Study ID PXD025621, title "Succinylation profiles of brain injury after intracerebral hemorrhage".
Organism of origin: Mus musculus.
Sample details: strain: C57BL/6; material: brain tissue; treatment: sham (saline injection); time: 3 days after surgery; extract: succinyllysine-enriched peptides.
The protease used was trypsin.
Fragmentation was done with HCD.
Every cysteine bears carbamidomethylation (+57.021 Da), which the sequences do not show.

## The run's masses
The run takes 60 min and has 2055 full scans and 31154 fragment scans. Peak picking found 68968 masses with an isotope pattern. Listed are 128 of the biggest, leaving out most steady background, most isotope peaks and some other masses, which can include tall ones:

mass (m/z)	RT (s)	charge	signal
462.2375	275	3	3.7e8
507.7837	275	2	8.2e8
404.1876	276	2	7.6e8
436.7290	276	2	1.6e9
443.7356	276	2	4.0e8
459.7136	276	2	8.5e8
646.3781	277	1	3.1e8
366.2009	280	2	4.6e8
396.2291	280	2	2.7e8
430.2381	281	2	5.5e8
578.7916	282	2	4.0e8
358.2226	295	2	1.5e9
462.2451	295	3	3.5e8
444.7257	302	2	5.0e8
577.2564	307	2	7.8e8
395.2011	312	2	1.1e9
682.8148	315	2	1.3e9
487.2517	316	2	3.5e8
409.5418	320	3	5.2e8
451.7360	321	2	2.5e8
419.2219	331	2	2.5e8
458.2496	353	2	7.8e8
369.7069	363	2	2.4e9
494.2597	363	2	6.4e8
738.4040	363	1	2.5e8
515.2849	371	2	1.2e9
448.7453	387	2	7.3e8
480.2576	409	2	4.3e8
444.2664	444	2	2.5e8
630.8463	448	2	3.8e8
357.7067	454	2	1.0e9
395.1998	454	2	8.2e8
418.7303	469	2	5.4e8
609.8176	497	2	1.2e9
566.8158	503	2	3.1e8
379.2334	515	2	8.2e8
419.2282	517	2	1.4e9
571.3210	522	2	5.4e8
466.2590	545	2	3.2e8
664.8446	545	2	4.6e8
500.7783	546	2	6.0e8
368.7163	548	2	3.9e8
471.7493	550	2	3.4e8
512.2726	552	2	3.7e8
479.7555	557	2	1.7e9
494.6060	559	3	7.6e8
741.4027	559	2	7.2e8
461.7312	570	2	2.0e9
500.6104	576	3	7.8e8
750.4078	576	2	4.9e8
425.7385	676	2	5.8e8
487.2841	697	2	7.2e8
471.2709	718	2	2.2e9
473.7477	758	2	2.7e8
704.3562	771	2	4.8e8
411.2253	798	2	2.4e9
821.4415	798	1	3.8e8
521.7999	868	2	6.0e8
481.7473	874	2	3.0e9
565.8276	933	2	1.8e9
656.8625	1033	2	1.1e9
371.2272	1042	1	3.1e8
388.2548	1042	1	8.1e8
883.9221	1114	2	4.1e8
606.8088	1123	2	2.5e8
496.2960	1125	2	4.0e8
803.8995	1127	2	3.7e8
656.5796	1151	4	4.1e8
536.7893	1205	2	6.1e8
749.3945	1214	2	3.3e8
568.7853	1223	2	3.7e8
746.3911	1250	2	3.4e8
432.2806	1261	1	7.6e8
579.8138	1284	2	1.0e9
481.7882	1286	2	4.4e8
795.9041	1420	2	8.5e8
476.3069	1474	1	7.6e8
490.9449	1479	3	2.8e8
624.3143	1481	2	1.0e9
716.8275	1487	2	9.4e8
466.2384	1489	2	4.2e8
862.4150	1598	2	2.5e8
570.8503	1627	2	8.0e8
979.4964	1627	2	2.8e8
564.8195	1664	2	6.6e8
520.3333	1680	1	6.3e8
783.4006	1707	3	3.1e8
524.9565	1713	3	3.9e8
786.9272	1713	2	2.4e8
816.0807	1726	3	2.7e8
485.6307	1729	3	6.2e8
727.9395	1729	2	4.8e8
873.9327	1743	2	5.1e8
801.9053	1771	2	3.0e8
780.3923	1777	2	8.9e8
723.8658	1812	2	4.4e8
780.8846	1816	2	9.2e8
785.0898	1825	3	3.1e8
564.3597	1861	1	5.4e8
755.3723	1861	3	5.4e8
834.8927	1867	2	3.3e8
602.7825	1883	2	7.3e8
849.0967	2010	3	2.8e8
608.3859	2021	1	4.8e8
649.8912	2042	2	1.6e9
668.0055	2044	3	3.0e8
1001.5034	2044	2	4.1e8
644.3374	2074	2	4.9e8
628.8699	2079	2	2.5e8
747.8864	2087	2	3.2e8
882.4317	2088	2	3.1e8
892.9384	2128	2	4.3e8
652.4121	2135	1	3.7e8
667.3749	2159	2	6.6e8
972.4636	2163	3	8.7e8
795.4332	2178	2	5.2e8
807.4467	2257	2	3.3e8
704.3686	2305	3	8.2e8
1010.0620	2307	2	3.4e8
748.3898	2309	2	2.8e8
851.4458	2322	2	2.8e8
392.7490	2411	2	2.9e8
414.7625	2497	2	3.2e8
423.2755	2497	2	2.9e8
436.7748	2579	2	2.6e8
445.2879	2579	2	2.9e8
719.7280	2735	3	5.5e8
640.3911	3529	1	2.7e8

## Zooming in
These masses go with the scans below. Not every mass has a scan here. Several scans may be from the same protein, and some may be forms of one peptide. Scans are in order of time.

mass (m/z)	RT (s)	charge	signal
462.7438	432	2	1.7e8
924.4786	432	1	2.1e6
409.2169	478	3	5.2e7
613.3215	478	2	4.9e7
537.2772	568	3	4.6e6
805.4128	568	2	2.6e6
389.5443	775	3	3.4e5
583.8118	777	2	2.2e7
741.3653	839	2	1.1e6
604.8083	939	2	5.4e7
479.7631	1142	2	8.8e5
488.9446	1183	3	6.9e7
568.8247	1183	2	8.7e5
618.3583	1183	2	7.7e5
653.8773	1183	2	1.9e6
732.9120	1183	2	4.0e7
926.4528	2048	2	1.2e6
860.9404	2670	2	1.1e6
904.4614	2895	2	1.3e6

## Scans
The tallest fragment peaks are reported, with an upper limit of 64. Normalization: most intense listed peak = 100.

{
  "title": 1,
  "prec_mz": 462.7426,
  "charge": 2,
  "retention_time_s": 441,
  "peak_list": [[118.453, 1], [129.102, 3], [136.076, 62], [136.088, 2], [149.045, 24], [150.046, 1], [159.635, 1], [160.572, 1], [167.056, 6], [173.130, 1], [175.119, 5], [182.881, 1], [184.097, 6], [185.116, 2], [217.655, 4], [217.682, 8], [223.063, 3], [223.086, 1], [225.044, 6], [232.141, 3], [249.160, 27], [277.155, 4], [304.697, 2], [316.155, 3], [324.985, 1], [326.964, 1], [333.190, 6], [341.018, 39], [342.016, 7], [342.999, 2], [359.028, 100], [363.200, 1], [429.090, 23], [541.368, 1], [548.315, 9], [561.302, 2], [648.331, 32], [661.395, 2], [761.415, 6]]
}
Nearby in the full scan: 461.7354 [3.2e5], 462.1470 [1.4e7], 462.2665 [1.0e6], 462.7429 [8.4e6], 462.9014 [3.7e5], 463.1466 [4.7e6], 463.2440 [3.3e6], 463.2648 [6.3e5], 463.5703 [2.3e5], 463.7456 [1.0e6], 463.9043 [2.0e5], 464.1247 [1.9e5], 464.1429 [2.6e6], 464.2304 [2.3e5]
Peptide: YLSK(+100.02)TGR
Match probability: 99%
From: Aconitate hydratase, mitochondrial (Aco2, Q99KI0)
Peaks accounted for: 175.119 (y1), 232.141 (y2), 333.190 (y3), 561.302 (y4), 648.331 (y5), 761.415 (y6), 277.155 (b2), 249.160 (a2), 136.076 (imm(Y))

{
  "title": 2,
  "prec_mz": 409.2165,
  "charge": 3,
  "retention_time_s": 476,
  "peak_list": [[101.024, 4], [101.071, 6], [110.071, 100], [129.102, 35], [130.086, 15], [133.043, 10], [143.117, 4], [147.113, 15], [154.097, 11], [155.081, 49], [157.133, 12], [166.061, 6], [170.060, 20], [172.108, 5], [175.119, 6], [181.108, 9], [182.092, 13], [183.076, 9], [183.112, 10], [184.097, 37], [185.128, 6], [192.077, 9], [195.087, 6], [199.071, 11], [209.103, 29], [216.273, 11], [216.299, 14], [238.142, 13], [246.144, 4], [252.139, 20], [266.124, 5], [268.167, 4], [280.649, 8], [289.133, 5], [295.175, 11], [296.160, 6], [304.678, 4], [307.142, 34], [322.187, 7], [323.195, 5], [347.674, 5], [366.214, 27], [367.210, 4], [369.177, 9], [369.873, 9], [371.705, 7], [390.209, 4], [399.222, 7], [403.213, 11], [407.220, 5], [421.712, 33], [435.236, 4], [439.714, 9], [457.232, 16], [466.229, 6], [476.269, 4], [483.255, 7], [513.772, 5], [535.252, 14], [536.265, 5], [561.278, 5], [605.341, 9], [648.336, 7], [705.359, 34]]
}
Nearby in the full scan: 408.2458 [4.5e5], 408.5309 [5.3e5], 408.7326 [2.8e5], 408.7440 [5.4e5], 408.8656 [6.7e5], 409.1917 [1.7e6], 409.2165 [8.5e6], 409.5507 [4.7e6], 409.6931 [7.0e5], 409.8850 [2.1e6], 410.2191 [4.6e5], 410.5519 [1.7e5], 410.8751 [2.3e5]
Peptide: QALAHGLK(+100.02)CK
Match probability: 99%
From: Aconitate hydratase, mitochondrial (Aco2, Q99KI0)
Peaks accounted for: 147.113 (y1), 307.142 (y2), 535.252 (y3), 648.336 (y4), 705.359 (y5), 421.712 (y6^2+), 457.232 (y7^2+), 513.772 (y8^2+), 129.102 (y1-18), 130.086 (y1-17), 289.133 (y2-18), 182.092 (b2-18), 183.076 (b2-17), 295.175 (b3-18), 296.160 (b3-17), 366.214 (b4-18), 252.139 (b5-18^2+), 561.278 (b6-17), 280.649 (b6-18^2+), 101.071 (a1), 172.108 (a2), 403.213 (parent-18^3+), 157.133 (internal-AL-28), 181.108 (internal-AH-28), 185.128 (internal-AL), 195.087 (internal-HG), 209.103 (internal-AH), 266.124 (internal-AHG), 322.187 (internal-LAH), 399.222 (internal-GLK(+100.02)), 110.071 (imm(H)), 133.043 (imm(C(cam)))

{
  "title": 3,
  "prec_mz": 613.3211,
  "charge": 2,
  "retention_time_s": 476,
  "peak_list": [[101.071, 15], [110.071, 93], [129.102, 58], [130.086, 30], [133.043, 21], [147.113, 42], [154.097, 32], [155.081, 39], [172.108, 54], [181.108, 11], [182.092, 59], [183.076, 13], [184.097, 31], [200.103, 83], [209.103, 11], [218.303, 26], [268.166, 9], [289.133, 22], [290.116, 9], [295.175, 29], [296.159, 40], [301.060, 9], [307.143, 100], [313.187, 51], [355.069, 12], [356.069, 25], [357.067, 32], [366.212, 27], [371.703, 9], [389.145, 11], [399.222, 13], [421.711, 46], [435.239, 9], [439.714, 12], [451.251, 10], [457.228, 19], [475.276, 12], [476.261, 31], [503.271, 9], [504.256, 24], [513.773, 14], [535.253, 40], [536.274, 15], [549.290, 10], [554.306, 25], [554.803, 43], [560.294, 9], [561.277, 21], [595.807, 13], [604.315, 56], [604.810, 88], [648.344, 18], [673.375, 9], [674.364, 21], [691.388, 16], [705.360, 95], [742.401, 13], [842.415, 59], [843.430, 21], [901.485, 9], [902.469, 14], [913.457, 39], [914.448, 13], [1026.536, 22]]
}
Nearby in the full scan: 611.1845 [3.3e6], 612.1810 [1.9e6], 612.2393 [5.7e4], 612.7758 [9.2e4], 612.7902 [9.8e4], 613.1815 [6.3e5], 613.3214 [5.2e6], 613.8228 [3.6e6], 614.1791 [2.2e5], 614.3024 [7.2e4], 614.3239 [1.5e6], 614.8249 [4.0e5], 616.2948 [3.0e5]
Same neutral mass as scan 2, at another charge and at about the same time. The peaks in common include scan 2's y1, y2, y3, y4, y5, y6^2+, y7^2+ and y8^2+.
Peptide: QALAHGLK(+100.02)CK
Match probability: 99%
From: Aconitate hydratase, mitochondrial (Aco2, Q99KI0)
Peaks accounted for: 147.113 (y1), 307.143 (y2), 535.253 (y3), 648.344 (y4), 705.360 (y5), 842.415 (y6), 421.711 (y6^2+), 913.457 (y7), 457.228 (y7^2+), 1026.536 (y8), 513.773 (y8^2+), 549.290 (y9^2+), 200.103 (b2), 313.187 (b3), 691.388 (b7), 129.102 (y1-18), 130.086 (y1-17), 289.133 (y2-18), 290.116 (y2-17), 182.092 (b2-18), 183.076 (b2-17), 295.175 (b3-18), 296.159 (b3-17), 366.212 (b4-18), 503.271 (b5-18), 504.256 (b5-17), 560.294 (b6-18), 561.277 (b6-17), 673.375 (b7-18), 674.364 (b7-17), 901.485 (b8-18), 902.469 (b8-17), 451.251 (b8-18^2+), 101.071 (a1), 172.108 (a2), 604.315 (parent-18^2+), 604.810 (parent-17^2+), 181.108 (internal-AH-28), 209.103 (internal-AH), 399.222 (internal-GLK(+100.02)), 110.071 (imm(H)), 133.043 (imm(C(cam)))

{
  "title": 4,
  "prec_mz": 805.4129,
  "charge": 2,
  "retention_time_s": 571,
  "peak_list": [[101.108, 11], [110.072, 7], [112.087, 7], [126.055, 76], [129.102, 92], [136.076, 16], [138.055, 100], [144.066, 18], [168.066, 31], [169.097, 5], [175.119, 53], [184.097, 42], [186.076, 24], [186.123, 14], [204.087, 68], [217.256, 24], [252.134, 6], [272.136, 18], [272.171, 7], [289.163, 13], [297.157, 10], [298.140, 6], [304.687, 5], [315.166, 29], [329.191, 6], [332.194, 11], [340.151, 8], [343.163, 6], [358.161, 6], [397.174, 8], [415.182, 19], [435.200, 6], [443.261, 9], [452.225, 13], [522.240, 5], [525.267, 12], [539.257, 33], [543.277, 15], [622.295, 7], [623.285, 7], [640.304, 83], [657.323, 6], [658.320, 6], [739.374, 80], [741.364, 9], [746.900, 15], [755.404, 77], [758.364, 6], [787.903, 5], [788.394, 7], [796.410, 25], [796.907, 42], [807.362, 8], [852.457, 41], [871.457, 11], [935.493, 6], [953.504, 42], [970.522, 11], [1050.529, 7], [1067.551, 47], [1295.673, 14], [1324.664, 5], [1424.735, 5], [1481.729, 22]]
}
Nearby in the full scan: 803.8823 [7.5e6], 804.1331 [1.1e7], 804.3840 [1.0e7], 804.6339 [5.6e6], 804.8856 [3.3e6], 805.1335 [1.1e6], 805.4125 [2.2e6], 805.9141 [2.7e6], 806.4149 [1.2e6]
Peptide: KGEK(+100.02)NTIVTSYNR
Match probability: 99%
From: Aconitate hydratase, mitochondrial (Aco2, Q99KI0)
Peaks accounted for: 175.119 (y1), 289.163 (y2), 452.225 (y3), 539.257 (y4), 640.304 (y5), 739.374 (y6), 852.457 (y7), 953.504 (y8), 1067.551 (y9), 1295.673 (y10), 1481.729 (y12), 741.364 (y12^2+), 186.123 (b2), 315.166 (b3), 543.277 (b4), 657.323 (b5), 758.364 (b6), 871.457 (b7), 970.522 (b8), 272.136 (y2-17), 435.200 (y3-17), 622.295 (y5-18), 623.285 (y5-17), 935.493 (y8-18), 1050.529 (y9-17), 169.097 (b2-17), 297.157 (b3-18), 298.140 (b3-17), 525.267 (b4-18), 101.108 (a1), 796.410 (parent-18^2+), 796.907 (parent-17^2+), 340.151 (internal-EK(+100.02)-18), 343.163 (internal-K(+100.02)N), 358.161 (internal-EK(+100.02)), 397.174 (internal-GEK(+100.02)-18), 415.182 (internal-GEK(+100.02)), 112.087 (imm(R-17)), 136.076 (imm(Y))

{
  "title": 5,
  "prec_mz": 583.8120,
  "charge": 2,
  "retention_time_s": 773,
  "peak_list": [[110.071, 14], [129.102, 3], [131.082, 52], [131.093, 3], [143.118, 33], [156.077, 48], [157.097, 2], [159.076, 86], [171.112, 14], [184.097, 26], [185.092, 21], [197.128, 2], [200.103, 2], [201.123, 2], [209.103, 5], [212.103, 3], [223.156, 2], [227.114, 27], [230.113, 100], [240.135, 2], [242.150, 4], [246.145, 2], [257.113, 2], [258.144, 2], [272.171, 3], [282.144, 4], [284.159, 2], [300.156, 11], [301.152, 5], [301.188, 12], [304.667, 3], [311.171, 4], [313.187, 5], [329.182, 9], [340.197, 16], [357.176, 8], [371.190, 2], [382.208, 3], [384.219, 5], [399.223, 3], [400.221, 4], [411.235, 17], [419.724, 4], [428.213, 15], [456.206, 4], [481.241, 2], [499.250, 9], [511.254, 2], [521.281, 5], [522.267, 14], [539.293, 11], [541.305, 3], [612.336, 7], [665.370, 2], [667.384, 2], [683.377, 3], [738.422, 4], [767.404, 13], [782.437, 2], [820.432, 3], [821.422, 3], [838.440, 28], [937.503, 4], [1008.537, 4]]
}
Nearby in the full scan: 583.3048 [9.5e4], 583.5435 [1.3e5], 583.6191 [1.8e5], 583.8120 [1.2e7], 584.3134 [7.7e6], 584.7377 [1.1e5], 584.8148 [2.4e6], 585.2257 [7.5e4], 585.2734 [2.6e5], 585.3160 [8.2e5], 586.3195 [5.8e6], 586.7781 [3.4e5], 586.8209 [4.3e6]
Peptide: SAAVAK(+100.02)QALAH
Match probability: 90%
From: Aconitate hydratase, mitochondrial (Aco2, Q99KI0)
Peaks accounted for: 156.077 (y1), 227.114 (y2), 340.197 (y3), 411.235 (y4), 539.293 (y5), 767.404 (y6), 838.440 (y7), 419.724 (y7^2+), 937.503 (y8), 1008.537 (y9), 159.076 (b2), 230.113 (b3), 329.182 (b4), 400.221 (b5), 209.103 (y2-18), 522.267 (y5-17), 821.422 (y7-17), 212.103 (b3-18), 311.171 (b4-18), 382.208 (b5-18), 131.082 (a2), 301.188 (a4), 143.118 (internal-AV-28), 171.112 (internal-AV), 200.103 (internal-QA), 242.150 (internal-AAV), 300.156 (internal-AK(+100.02)), 313.187 (internal-QAL), 357.176 (internal-K(+100.02)Q), 399.223 (internal-VAK(+100.02)), 428.213 (internal-AK(+100.02)Q), 499.250 (internal-AK(+100.02)QA), 110.071 (imm(H))

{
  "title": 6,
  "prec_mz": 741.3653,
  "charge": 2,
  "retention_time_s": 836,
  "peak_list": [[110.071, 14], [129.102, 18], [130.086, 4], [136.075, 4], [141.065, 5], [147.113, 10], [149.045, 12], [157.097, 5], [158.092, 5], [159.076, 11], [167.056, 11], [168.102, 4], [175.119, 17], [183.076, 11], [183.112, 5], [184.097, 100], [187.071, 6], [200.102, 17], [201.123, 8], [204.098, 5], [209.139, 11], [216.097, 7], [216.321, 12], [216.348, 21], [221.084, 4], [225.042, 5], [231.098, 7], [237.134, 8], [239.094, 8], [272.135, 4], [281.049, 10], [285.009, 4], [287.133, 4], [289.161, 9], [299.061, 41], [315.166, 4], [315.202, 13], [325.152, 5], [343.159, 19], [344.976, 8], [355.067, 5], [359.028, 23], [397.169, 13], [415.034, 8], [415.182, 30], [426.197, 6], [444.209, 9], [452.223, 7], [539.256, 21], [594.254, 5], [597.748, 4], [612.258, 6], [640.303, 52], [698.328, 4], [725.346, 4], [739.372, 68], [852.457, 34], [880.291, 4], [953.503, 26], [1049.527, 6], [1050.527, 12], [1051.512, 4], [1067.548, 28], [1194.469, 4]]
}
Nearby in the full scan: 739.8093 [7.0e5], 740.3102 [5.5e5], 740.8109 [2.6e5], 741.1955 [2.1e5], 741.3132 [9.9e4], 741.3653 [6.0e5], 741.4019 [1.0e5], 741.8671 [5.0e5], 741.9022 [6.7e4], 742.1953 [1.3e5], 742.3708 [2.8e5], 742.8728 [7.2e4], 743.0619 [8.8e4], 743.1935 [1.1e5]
Against scan 4, this peptide measures about 128.10 Da lighter. The peaks in common include that scan's y2, y3, y4, y5, y6, y7, y8 and y9. Shifted by that mass: scan 4's b3 to 187.071 (b2 here), b4 to 415.182 (b3 here).
Peptide: GEK(+100.02)NTIVTSYNR
Match probability: 99%
From: Aconitate hydratase, mitochondrial (Aco2, Q99KI0)
Peaks accounted for: 175.119 (y1), 289.161 (y2), 452.223 (y3), 539.256 (y4), 640.303 (y5), 739.372 (y6), 852.457 (y7), 953.503 (y8), 1067.548 (y9), 187.071 (b2), 415.182 (b3), 158.092 (y1-17), 272.135 (y2-17), 1049.527 (y9-18), 1050.527 (y9-17), 397.169 (b3-18), 612.258 (b5-18), 725.346 (b6-18), 159.076 (a2), 183.112 (internal-VT-18), 201.123 (internal-VT), 216.097 (internal-NT), 315.166 (internal-K(+100.02)N-28), 343.159 (internal-K(+100.02)N), 426.197 (internal-K(+100.02)NT-18), 444.209 (internal-K(+100.02)NT), 136.075 (imm(Y))

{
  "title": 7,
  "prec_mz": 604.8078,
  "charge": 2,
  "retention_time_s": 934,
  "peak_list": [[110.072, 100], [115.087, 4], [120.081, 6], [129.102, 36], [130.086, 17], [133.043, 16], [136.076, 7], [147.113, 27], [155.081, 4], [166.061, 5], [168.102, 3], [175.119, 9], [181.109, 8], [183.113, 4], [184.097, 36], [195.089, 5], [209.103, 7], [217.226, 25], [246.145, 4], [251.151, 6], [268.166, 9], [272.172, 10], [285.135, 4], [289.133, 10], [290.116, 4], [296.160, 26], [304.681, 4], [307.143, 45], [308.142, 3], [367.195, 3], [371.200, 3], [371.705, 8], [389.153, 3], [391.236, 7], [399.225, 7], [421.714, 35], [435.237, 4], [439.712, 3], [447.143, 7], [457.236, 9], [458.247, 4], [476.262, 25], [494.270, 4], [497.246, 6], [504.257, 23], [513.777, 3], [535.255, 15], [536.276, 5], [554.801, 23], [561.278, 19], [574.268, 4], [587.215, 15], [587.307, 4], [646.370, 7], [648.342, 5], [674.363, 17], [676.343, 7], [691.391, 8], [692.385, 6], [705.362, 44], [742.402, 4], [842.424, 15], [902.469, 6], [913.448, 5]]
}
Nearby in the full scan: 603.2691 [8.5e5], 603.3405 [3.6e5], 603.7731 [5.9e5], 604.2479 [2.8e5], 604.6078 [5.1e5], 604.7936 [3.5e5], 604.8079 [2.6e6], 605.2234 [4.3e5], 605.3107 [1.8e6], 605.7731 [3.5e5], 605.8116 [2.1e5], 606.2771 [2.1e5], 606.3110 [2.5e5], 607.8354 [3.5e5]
Compared with scan 3, the neutral mass is about 17.03 Da lighter. The peaks in common include that scan's y3, y4, y5, y6, y6^2+, y7, y7^2+ and y8^2+. Shifted by that mass: that scan's b3 to 296.160, b7 to 674.363.
Peptide: (-17.03)-QALAHGLK(+100.02)CK
Match probability: 99%
From: Aconitate hydratase, mitochondrial (Aco2, Q99KI0)
Peaks accounted for: 147.113 (y1), 307.143 (y2), 535.255 (y3), 648.342 (y4), 705.362 (y5), 842.424 (y6), 421.714 (y6^2+), 913.448 (y7), 457.236 (y7^2+), 513.777 (y8^2+), 296.160 (b3), 367.195 (b4), 504.257 (b5), 561.278 (b6), 674.363 (b7), 902.469 (b8), 129.102 (y1-18), 130.086 (y1-17), 289.133 (y2-18), 290.116 (y2-17), 155.081 (a2), 268.166 (a3), 476.262 (a5), 646.370 (a7), 181.109 (internal-AH-28), 195.089 (internal-HG), 209.103 (internal-AH), 399.225 (internal-GLK(+100.02)), 110.072 (imm(H)), 133.043 (imm(C(cam)))

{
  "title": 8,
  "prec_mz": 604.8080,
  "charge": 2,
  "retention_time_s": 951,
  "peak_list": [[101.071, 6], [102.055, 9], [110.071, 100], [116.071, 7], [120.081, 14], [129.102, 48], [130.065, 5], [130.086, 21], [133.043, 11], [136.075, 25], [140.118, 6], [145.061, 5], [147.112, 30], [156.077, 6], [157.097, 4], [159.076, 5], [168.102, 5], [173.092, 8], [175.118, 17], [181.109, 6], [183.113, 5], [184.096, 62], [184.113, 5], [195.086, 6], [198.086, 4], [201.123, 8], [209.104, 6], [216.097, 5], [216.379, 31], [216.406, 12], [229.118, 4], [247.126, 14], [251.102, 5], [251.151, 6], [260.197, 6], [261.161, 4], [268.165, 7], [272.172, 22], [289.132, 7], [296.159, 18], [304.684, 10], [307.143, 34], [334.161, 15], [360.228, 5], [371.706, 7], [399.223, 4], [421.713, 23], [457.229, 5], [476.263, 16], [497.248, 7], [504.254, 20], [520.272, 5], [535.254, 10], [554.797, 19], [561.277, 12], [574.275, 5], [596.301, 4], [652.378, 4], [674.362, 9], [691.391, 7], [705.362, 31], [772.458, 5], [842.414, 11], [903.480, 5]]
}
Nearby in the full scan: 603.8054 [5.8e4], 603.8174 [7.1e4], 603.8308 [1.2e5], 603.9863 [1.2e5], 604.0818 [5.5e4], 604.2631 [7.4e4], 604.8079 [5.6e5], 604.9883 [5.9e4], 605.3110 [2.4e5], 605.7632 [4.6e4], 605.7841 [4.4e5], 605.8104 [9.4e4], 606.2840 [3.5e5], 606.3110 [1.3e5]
Same precursor as scan 7 and at about the same time. Recurring here: that scan's b7, y1, y2, y3, y5, y6, y6^2+ and y7^2+.
Peptide: (-17.03)-QALAHGLK(+100.02)CK
Match probability: 99%
From: Aconitate hydratase, mitochondrial (Aco2, Q99KI0)
Peaks accounted for: 147.112 (y1), 307.143 (y2), 535.254 (y3), 705.362 (y5), 842.414 (y6), 421.713 (y6^2+), 457.229 (y7^2+), 296.159 (b3), 504.254 (b5), 561.277 (b6), 674.362 (b7), 129.102 (y1-18), 130.086 (y1-17), 289.132 (y2-18), 268.165 (a3), 476.263 (a5), 596.301 (parent-17^2+), 399.223 (internal-GLK(+100.02)), 101.071 (imm(Q)), 110.071 (imm(H)), 133.043 (imm(C(cam)))

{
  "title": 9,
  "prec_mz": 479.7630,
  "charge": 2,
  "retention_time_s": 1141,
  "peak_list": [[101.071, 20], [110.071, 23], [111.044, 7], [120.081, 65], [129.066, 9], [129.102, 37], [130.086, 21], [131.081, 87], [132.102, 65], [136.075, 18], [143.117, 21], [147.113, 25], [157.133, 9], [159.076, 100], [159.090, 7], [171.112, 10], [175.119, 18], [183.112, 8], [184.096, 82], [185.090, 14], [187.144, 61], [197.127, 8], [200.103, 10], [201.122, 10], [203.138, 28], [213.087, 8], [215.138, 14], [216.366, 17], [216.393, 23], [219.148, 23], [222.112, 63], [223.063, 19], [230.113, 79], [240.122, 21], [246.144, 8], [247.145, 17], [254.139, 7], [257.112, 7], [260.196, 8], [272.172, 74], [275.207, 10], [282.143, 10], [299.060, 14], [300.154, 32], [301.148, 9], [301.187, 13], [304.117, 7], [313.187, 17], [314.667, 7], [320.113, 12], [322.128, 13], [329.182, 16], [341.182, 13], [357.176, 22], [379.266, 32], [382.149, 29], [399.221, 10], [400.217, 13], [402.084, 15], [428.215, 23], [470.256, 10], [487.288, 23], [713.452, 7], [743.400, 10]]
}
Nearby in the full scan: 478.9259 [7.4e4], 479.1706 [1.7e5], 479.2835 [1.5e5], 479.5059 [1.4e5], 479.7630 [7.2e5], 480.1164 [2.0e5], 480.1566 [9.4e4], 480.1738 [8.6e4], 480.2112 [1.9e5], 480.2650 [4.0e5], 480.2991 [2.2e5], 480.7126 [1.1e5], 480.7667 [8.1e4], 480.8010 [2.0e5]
Against scan 5, this peptide measures about 208.10 Da lighter. Shared peaks include that scan's b2, b3, b4 and b5. Shifted by that mass: that scan's y3 to 132.102 (y1 here), y4 to 203.138 (y2 here).
Peptide: SAAVAK(+100.02)QAL
Match probability: 90%
From: Aconitate hydratase, mitochondrial (Aco2, Q99KI0)
Peaks accounted for: 132.102 (y1), 203.138 (y2), 159.076 (b2), 230.113 (b3), 329.182 (b4), 400.217 (b5), 314.667 (b6^2+), 313.187 (y3-18), 131.081 (a2), 301.187 (a4), 399.221 (internal-VAK(+100.02)), 428.215 (internal-AK(+100.02)Q), 470.256 (internal-AVAK(+100.02)), 101.071 (imm(Q))

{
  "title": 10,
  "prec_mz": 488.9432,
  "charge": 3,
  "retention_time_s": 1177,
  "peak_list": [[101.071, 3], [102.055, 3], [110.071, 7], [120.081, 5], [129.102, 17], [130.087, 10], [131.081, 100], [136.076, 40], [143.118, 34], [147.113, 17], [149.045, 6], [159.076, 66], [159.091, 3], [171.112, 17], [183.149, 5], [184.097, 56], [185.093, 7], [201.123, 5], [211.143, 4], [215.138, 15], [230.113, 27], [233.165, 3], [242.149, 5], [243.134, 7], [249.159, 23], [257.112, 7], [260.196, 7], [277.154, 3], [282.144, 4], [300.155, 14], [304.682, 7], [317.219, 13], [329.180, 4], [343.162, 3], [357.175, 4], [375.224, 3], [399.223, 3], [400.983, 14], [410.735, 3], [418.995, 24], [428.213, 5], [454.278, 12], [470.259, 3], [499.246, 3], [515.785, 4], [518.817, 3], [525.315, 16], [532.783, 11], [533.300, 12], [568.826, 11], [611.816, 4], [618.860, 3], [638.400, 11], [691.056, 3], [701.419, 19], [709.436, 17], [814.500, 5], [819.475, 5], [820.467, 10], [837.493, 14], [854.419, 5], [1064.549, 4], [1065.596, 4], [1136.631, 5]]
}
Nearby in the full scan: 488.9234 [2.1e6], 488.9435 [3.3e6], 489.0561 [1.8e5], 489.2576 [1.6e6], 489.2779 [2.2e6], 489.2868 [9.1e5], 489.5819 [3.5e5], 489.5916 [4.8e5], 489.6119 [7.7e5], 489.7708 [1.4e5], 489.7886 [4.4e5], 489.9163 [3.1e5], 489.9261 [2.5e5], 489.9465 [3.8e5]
Compared with scan 5, this peptide measures about 298.20 Da heavier. Recurring here: that scan's b2, b3 and b4. Shifted by that mass: scan 5's y1 to 454.278 (y4 here), y2 to 525.315 (y5 here), y3 to 638.400 (y6 here), y4 to 709.436 (y7 here), y5 to 837.493 (y8 here).
Peptide: SAAVAK(+100.02)QALAHGLK
Match probability: 99%
From: Aconitate hydratase, mitochondrial (Aco2, Q99KI0)
Peaks accounted for: 147.113 (y1), 260.196 (y2), 317.219 (y3), 454.278 (y4), 525.315 (y5), 638.400 (y6), 709.436 (y7), 837.493 (y8), 1065.596 (y9), 533.300 (y9^2+), 1136.631 (y10), 568.826 (y10^2+), 159.076 (b2), 230.113 (b3), 329.180 (b4), 129.102 (y1-18), 130.087 (y1-17), 820.467 (y8-17), 410.735 (y8-17^2+), 131.081 (a2), 143.118 (internal-AV-28), 171.112 (internal-AV), 242.149 (internal-AAV), 300.155 (internal-AK(+100.02)), 357.175 (internal-K(+100.02)Q), 399.223 (internal-VAK(+100.02)), 428.213 (internal-AK(+100.02)Q), 470.259 (internal-AVAK(+100.02)), 101.071 (imm(Q)), 110.071 (imm(H))

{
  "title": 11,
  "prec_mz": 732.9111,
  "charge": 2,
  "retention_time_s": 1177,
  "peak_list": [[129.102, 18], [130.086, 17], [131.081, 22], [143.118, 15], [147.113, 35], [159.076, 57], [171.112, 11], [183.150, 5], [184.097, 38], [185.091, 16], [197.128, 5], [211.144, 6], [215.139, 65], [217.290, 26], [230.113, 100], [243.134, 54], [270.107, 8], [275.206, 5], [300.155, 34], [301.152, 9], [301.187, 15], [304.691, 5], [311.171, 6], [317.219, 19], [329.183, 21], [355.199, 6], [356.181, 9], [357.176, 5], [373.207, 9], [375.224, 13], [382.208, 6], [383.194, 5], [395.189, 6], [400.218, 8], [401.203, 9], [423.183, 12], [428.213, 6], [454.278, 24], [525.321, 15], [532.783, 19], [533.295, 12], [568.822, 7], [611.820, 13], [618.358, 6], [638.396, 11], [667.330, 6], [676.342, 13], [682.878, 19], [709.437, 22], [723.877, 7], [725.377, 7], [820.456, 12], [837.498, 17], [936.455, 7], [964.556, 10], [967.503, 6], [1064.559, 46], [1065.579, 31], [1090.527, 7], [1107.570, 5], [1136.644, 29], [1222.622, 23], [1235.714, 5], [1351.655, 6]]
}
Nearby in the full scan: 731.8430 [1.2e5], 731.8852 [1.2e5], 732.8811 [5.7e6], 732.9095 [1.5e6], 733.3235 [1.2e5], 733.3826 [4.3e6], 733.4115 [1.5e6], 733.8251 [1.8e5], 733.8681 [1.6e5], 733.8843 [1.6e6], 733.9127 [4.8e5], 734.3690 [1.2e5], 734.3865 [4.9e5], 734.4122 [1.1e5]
Same neutral mass as scan 10, in a different charge state and at about the same time. The peaks in common include that scan's y1, y3, y4, y6, y7, y8, y10 and y10^2+.
Peptide: SAAVAK(+100.02)QALAHGLK
Match probability: 99%
From: Aconitate hydratase, mitochondrial (Aco2, Q99KI0)
Peaks accounted for: 147.113 (y1), 317.219 (y3), 454.278 (y4), 638.396 (y6), 709.437 (y7), 837.498 (y8), 1136.644 (y10), 568.822 (y10^2+), 1235.714 (y11), 618.358 (y11^2+), 159.076 (b2), 230.113 (b3), 329.183 (b4), 400.218 (b5), 129.102 (y1-18), 130.086 (y1-17), 311.171 (b4-18), 382.208 (b5-18), 131.081 (a2), 301.187 (a4), 143.118 (internal-AV-28), 171.112 (internal-AV), 300.155 (internal-AK(+100.02)), 357.176 (internal-K(+100.02)Q), 428.213 (internal-AK(+100.02)Q)

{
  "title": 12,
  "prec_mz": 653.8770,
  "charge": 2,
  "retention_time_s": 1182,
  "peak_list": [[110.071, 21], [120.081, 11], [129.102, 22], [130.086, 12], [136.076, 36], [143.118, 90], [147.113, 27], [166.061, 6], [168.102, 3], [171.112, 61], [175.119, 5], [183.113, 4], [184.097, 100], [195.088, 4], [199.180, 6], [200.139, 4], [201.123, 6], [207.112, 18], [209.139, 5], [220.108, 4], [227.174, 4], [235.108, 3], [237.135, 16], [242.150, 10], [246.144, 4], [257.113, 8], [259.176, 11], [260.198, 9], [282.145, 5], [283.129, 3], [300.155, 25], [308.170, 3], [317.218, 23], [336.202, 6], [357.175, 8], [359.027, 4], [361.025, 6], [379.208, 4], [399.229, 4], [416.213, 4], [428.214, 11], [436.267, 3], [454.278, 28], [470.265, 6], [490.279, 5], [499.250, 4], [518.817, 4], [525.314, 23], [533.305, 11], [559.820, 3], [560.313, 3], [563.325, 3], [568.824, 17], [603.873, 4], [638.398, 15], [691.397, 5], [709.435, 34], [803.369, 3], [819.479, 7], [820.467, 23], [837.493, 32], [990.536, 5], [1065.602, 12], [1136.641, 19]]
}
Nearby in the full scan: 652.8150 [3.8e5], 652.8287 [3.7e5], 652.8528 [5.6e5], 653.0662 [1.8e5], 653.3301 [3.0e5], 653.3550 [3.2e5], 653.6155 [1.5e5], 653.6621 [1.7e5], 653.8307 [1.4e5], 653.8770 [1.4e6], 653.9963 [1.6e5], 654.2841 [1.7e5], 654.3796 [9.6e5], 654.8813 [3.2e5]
Against scan 11, this peptide measures about 158.07 Da lighter. The two peak together, so the shorter may have broken off the longer in the ion source. The peaks in common include that scan's y1, y3, y4, y6, y7, y8, y10 and y10^2+. Shifted by that mass: that scan's b4 to 171.112 (b2 here), b5 to 242.150 (b3 here).
Peptide: AVAK(+100.02)QALAHGLK
Match probability: 90%
From: Aconitate hydratase, mitochondrial (Aco2, Q99KI0)
Peaks accounted for: 147.113 (y1), 260.198 (y2), 317.218 (y3), 454.278 (y4), 525.314 (y5), 638.398 (y6), 709.435 (y7), 837.493 (y8), 1065.602 (y9), 533.305 (y9^2+), 1136.641 (y10), 568.824 (y10^2+), 171.112 (b2), 242.150 (b3), 470.265 (b4), 990.536 (b9), 129.102 (y1-18), 130.086 (y1-17), 436.267 (y4-18), 820.467 (y8-17), 560.313 (y10-17^2+), 143.118 (a2), 195.088 (internal-HG), 300.155 (internal-AK(+100.02)), 308.170 (internal-HGL), 357.175 (internal-K(+100.02)Q), 379.208 (internal-LAHG), 428.214 (internal-AK(+100.02)Q), 499.250 (internal-AK(+100.02)QA), 110.071 (imm(H))

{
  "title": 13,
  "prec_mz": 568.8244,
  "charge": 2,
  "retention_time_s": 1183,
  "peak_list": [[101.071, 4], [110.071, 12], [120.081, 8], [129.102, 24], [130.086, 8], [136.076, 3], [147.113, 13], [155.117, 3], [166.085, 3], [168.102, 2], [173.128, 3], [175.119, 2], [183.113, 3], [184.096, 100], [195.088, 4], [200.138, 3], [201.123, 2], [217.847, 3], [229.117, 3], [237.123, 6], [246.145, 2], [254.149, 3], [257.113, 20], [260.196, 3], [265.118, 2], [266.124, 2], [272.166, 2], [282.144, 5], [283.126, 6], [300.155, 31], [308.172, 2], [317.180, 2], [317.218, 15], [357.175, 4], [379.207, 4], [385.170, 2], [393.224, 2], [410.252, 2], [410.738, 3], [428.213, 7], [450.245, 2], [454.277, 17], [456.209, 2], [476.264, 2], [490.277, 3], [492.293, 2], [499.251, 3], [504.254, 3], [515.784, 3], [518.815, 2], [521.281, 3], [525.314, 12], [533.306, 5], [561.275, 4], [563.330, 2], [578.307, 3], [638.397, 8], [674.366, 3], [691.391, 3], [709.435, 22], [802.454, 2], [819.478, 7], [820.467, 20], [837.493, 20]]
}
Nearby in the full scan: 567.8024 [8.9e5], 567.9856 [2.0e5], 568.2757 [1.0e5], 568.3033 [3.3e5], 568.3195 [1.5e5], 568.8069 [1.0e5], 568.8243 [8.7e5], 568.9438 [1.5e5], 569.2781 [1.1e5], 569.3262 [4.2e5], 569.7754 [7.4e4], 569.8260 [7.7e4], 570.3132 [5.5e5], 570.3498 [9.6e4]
Against scan 12, this peptide measures about 170.11 Da lighter. The two peak together, so the shorter may have broken off the longer in the ion source. The peaks in common include scan 12's y2, y3, y4, y5, y6, y7, y8 and y9^2+. Shifted by that mass: scan 12's b4 to 300.155 (b2 here).
Peptide: AK(+100.02)QALAHGLK
Match probability: 90%
From: Aconitate hydratase, mitochondrial (Aco2, Q99KI0)
Peaks accounted for: 147.113 (y1), 260.196 (y2), 317.218 (y3), 454.277 (y4), 525.314 (y5), 638.397 (y6), 709.435 (y7), 837.493 (y8), 533.306 (y9^2+), 300.155 (b2), 428.213 (b3), 499.251 (b4), 129.102 (y1-18), 130.086 (y1-17), 820.467 (y8-17), 410.738 (y8-17^2+), 282.144 (b2-18), 283.126 (b2-17), 195.088 (internal-HG), 266.124 (internal-AHG), 308.172 (internal-HGL), 357.175 (internal-K(+100.02)Q), 379.207 (internal-LAHG), 393.224 (internal-ALAH), 101.071 (imm(Q)), 110.071 (imm(H))

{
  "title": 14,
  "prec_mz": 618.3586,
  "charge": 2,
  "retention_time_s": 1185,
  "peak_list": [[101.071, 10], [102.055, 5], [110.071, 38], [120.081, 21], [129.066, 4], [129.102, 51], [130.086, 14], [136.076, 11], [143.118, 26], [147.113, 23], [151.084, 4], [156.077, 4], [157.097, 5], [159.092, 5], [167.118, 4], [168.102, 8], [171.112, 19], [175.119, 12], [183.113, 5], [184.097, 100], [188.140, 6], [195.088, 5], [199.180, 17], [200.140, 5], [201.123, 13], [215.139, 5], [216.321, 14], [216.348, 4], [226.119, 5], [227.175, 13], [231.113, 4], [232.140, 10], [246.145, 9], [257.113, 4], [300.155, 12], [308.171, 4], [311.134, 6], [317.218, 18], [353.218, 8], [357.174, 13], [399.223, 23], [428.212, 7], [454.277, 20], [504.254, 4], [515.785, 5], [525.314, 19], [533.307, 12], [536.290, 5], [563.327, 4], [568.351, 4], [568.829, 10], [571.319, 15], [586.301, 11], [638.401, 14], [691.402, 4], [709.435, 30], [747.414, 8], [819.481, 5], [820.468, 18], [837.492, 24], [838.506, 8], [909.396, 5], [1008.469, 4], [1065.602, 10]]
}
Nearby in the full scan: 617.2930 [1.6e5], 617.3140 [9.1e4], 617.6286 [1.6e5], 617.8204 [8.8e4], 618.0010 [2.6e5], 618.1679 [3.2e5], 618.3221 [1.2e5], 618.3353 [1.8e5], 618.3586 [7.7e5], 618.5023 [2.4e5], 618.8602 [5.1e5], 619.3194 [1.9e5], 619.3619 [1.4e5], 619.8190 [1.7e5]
Relative to scan 12, the neutral mass is about 71.04 Da lighter. The two peak together, so the shorter may have broken off the longer in the ion source. Shared peaks include scan 12's y4, y5, y6, y7, y8, y9, y9^2+ and y10^2+. Shifted by that mass: scan 12's b3 to 171.112 (b2 here), b4 to 399.223 (b3 here).
Peptide: VAK(+100.02)QALAHGLK
Match probability: 90%
From: Aconitate hydratase, mitochondrial (Aco2, Q99KI0)
Peaks accounted for: 147.113 (y1), 317.218 (y3), 454.277 (y4), 525.314 (y5), 638.401 (y6), 709.435 (y7), 837.492 (y8), 1065.602 (y9), 533.307 (y9^2+), 568.829 (y10^2+), 171.112 (b2), 399.223 (b3), 129.102 (y1-18), 130.086 (y1-17), 820.468 (y8-17), 143.118 (a2), 308.171 (internal-HGL), 428.212 (internal-AK(+100.02)Q), 101.071 (imm(Q)), 110.071 (imm(H))

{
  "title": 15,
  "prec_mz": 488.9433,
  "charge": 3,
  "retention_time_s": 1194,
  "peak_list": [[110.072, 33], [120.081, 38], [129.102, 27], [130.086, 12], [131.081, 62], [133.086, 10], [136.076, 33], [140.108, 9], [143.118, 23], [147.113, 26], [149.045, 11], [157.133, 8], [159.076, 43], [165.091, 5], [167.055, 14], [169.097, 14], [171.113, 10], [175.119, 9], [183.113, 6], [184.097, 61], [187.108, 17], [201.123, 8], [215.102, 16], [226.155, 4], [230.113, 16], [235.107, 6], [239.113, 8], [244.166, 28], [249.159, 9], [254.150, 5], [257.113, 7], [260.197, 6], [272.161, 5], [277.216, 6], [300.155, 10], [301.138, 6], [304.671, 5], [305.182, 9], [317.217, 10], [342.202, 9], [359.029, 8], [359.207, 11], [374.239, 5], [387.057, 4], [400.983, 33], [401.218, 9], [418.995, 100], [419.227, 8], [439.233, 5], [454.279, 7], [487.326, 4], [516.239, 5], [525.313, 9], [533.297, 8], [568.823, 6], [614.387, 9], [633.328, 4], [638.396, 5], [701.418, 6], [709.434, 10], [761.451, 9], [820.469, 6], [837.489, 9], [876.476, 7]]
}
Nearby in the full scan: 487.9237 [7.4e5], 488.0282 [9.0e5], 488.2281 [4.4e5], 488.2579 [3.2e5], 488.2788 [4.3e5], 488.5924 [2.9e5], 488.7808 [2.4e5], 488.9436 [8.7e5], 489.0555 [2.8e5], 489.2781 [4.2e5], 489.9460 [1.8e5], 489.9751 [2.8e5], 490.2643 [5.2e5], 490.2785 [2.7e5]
The same precursor as scan 10 and at about the same time. Recurring here: scan 10's y2, y3, y4, y5, y6, y7, y8 and y10^2+.
Peptide: SAAVAK(+100.02)QALAHGLK
Match probability: 99%
From: Aconitate hydratase, mitochondrial (Aco2, Q99KI0)
Peaks accounted for: 147.113 (y1), 260.197 (y2), 317.217 (y3), 454.279 (y4), 525.313 (y5), 638.396 (y6), 709.434 (y7), 837.489 (y8), 568.823 (y10^2+), 159.076 (b2), 230.113 (b3), 129.102 (y1-18), 130.086 (y1-17), 820.469 (y8-17), 131.081 (a2), 110.072 (imm(H))

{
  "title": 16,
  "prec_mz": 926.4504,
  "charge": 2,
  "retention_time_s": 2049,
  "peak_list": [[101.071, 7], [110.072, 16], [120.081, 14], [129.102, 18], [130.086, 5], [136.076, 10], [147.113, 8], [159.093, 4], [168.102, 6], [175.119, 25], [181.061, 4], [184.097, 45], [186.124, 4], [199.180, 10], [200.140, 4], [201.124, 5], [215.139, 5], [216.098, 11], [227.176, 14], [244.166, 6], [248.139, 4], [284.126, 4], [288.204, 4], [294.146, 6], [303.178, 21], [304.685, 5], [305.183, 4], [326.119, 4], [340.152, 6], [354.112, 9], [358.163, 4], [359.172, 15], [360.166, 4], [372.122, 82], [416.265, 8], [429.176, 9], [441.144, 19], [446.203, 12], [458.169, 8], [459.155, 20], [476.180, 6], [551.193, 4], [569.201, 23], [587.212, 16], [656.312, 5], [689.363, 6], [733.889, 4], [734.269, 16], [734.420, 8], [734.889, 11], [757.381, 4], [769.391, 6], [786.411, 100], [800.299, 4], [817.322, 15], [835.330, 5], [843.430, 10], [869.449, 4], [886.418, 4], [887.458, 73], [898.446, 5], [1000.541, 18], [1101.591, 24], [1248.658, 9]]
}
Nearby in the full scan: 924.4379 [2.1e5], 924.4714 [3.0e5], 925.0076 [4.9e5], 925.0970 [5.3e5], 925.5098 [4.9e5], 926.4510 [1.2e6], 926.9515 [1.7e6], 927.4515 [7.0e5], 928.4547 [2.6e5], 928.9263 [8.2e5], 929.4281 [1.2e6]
Peptide: CK(+100.02)SQFTITPGSEQIR
Match probability: 99%
From: Aconitate hydratase, mitochondrial (Aco2, Q99KI0)
Peaks accounted for: 175.119 (y1), 288.204 (y2), 416.265 (y3), 689.363 (y6), 786.411 (y7), 887.458 (y8), 1000.541 (y9), 1101.591 (y10), 1248.658 (y11), 476.180 (b3), 769.391 (y7-17), 869.449 (y8-18), 372.122 (b2-17), 458.169 (b3-18), 459.155 (b3-17), 587.212 (b4-17), 835.330 (b6-17), 215.139 (internal-TI), 216.098 (internal-SQ), 101.071 (imm(Q)), 120.081 (imm(F))

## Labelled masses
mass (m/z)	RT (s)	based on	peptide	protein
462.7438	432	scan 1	YLSK(+100.02)TGR	Aco2
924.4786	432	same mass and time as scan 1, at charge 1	YLSK(+100.02)TGR	Aco2
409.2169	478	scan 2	QALAHGLK(+100.02)CK	Aco2
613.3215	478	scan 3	QALAHGLK(+100.02)CK	Aco2
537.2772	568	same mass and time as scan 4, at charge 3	KGEK(+100.02)NTIVTSYNR	Aco2
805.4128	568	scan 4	KGEK(+100.02)NTIVTSYNR	Aco2
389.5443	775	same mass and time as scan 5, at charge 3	SAAVAK(+100.02)QALAH	Aco2
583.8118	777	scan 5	SAAVAK(+100.02)QALAH	Aco2
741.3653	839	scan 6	GEK(+100.02)NTIVTSYNR	Aco2
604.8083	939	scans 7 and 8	(-17.03)-QALAHGLK(+100.02)CK	Aco2
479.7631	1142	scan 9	SAAVAK(+100.02)QAL	Aco2
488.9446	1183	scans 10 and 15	SAAVAK(+100.02)QALAHGLK	Aco2
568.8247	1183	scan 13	AK(+100.02)QALAHGLK	Aco2
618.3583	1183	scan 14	VAK(+100.02)QALAHGLK	Aco2
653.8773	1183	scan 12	AVAK(+100.02)QALAHGLK	Aco2
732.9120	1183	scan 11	SAAVAK(+100.02)QALAHGLK	Aco2
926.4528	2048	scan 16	CK(+100.02)SQFTITPGSEQIR	Aco2
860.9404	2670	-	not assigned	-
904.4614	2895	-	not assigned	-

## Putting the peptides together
- Scans 1, 2, 3, 4, 5, 6, 7, 8, 9, 10, 11, 12, 13, 14, 15 and 16: 11 peptides of Aconitate hydratase, mitochondrial (Aco2, Q99KI0). These scans cover residues 306-312, 396-424 and 462-474 of its 780 residues.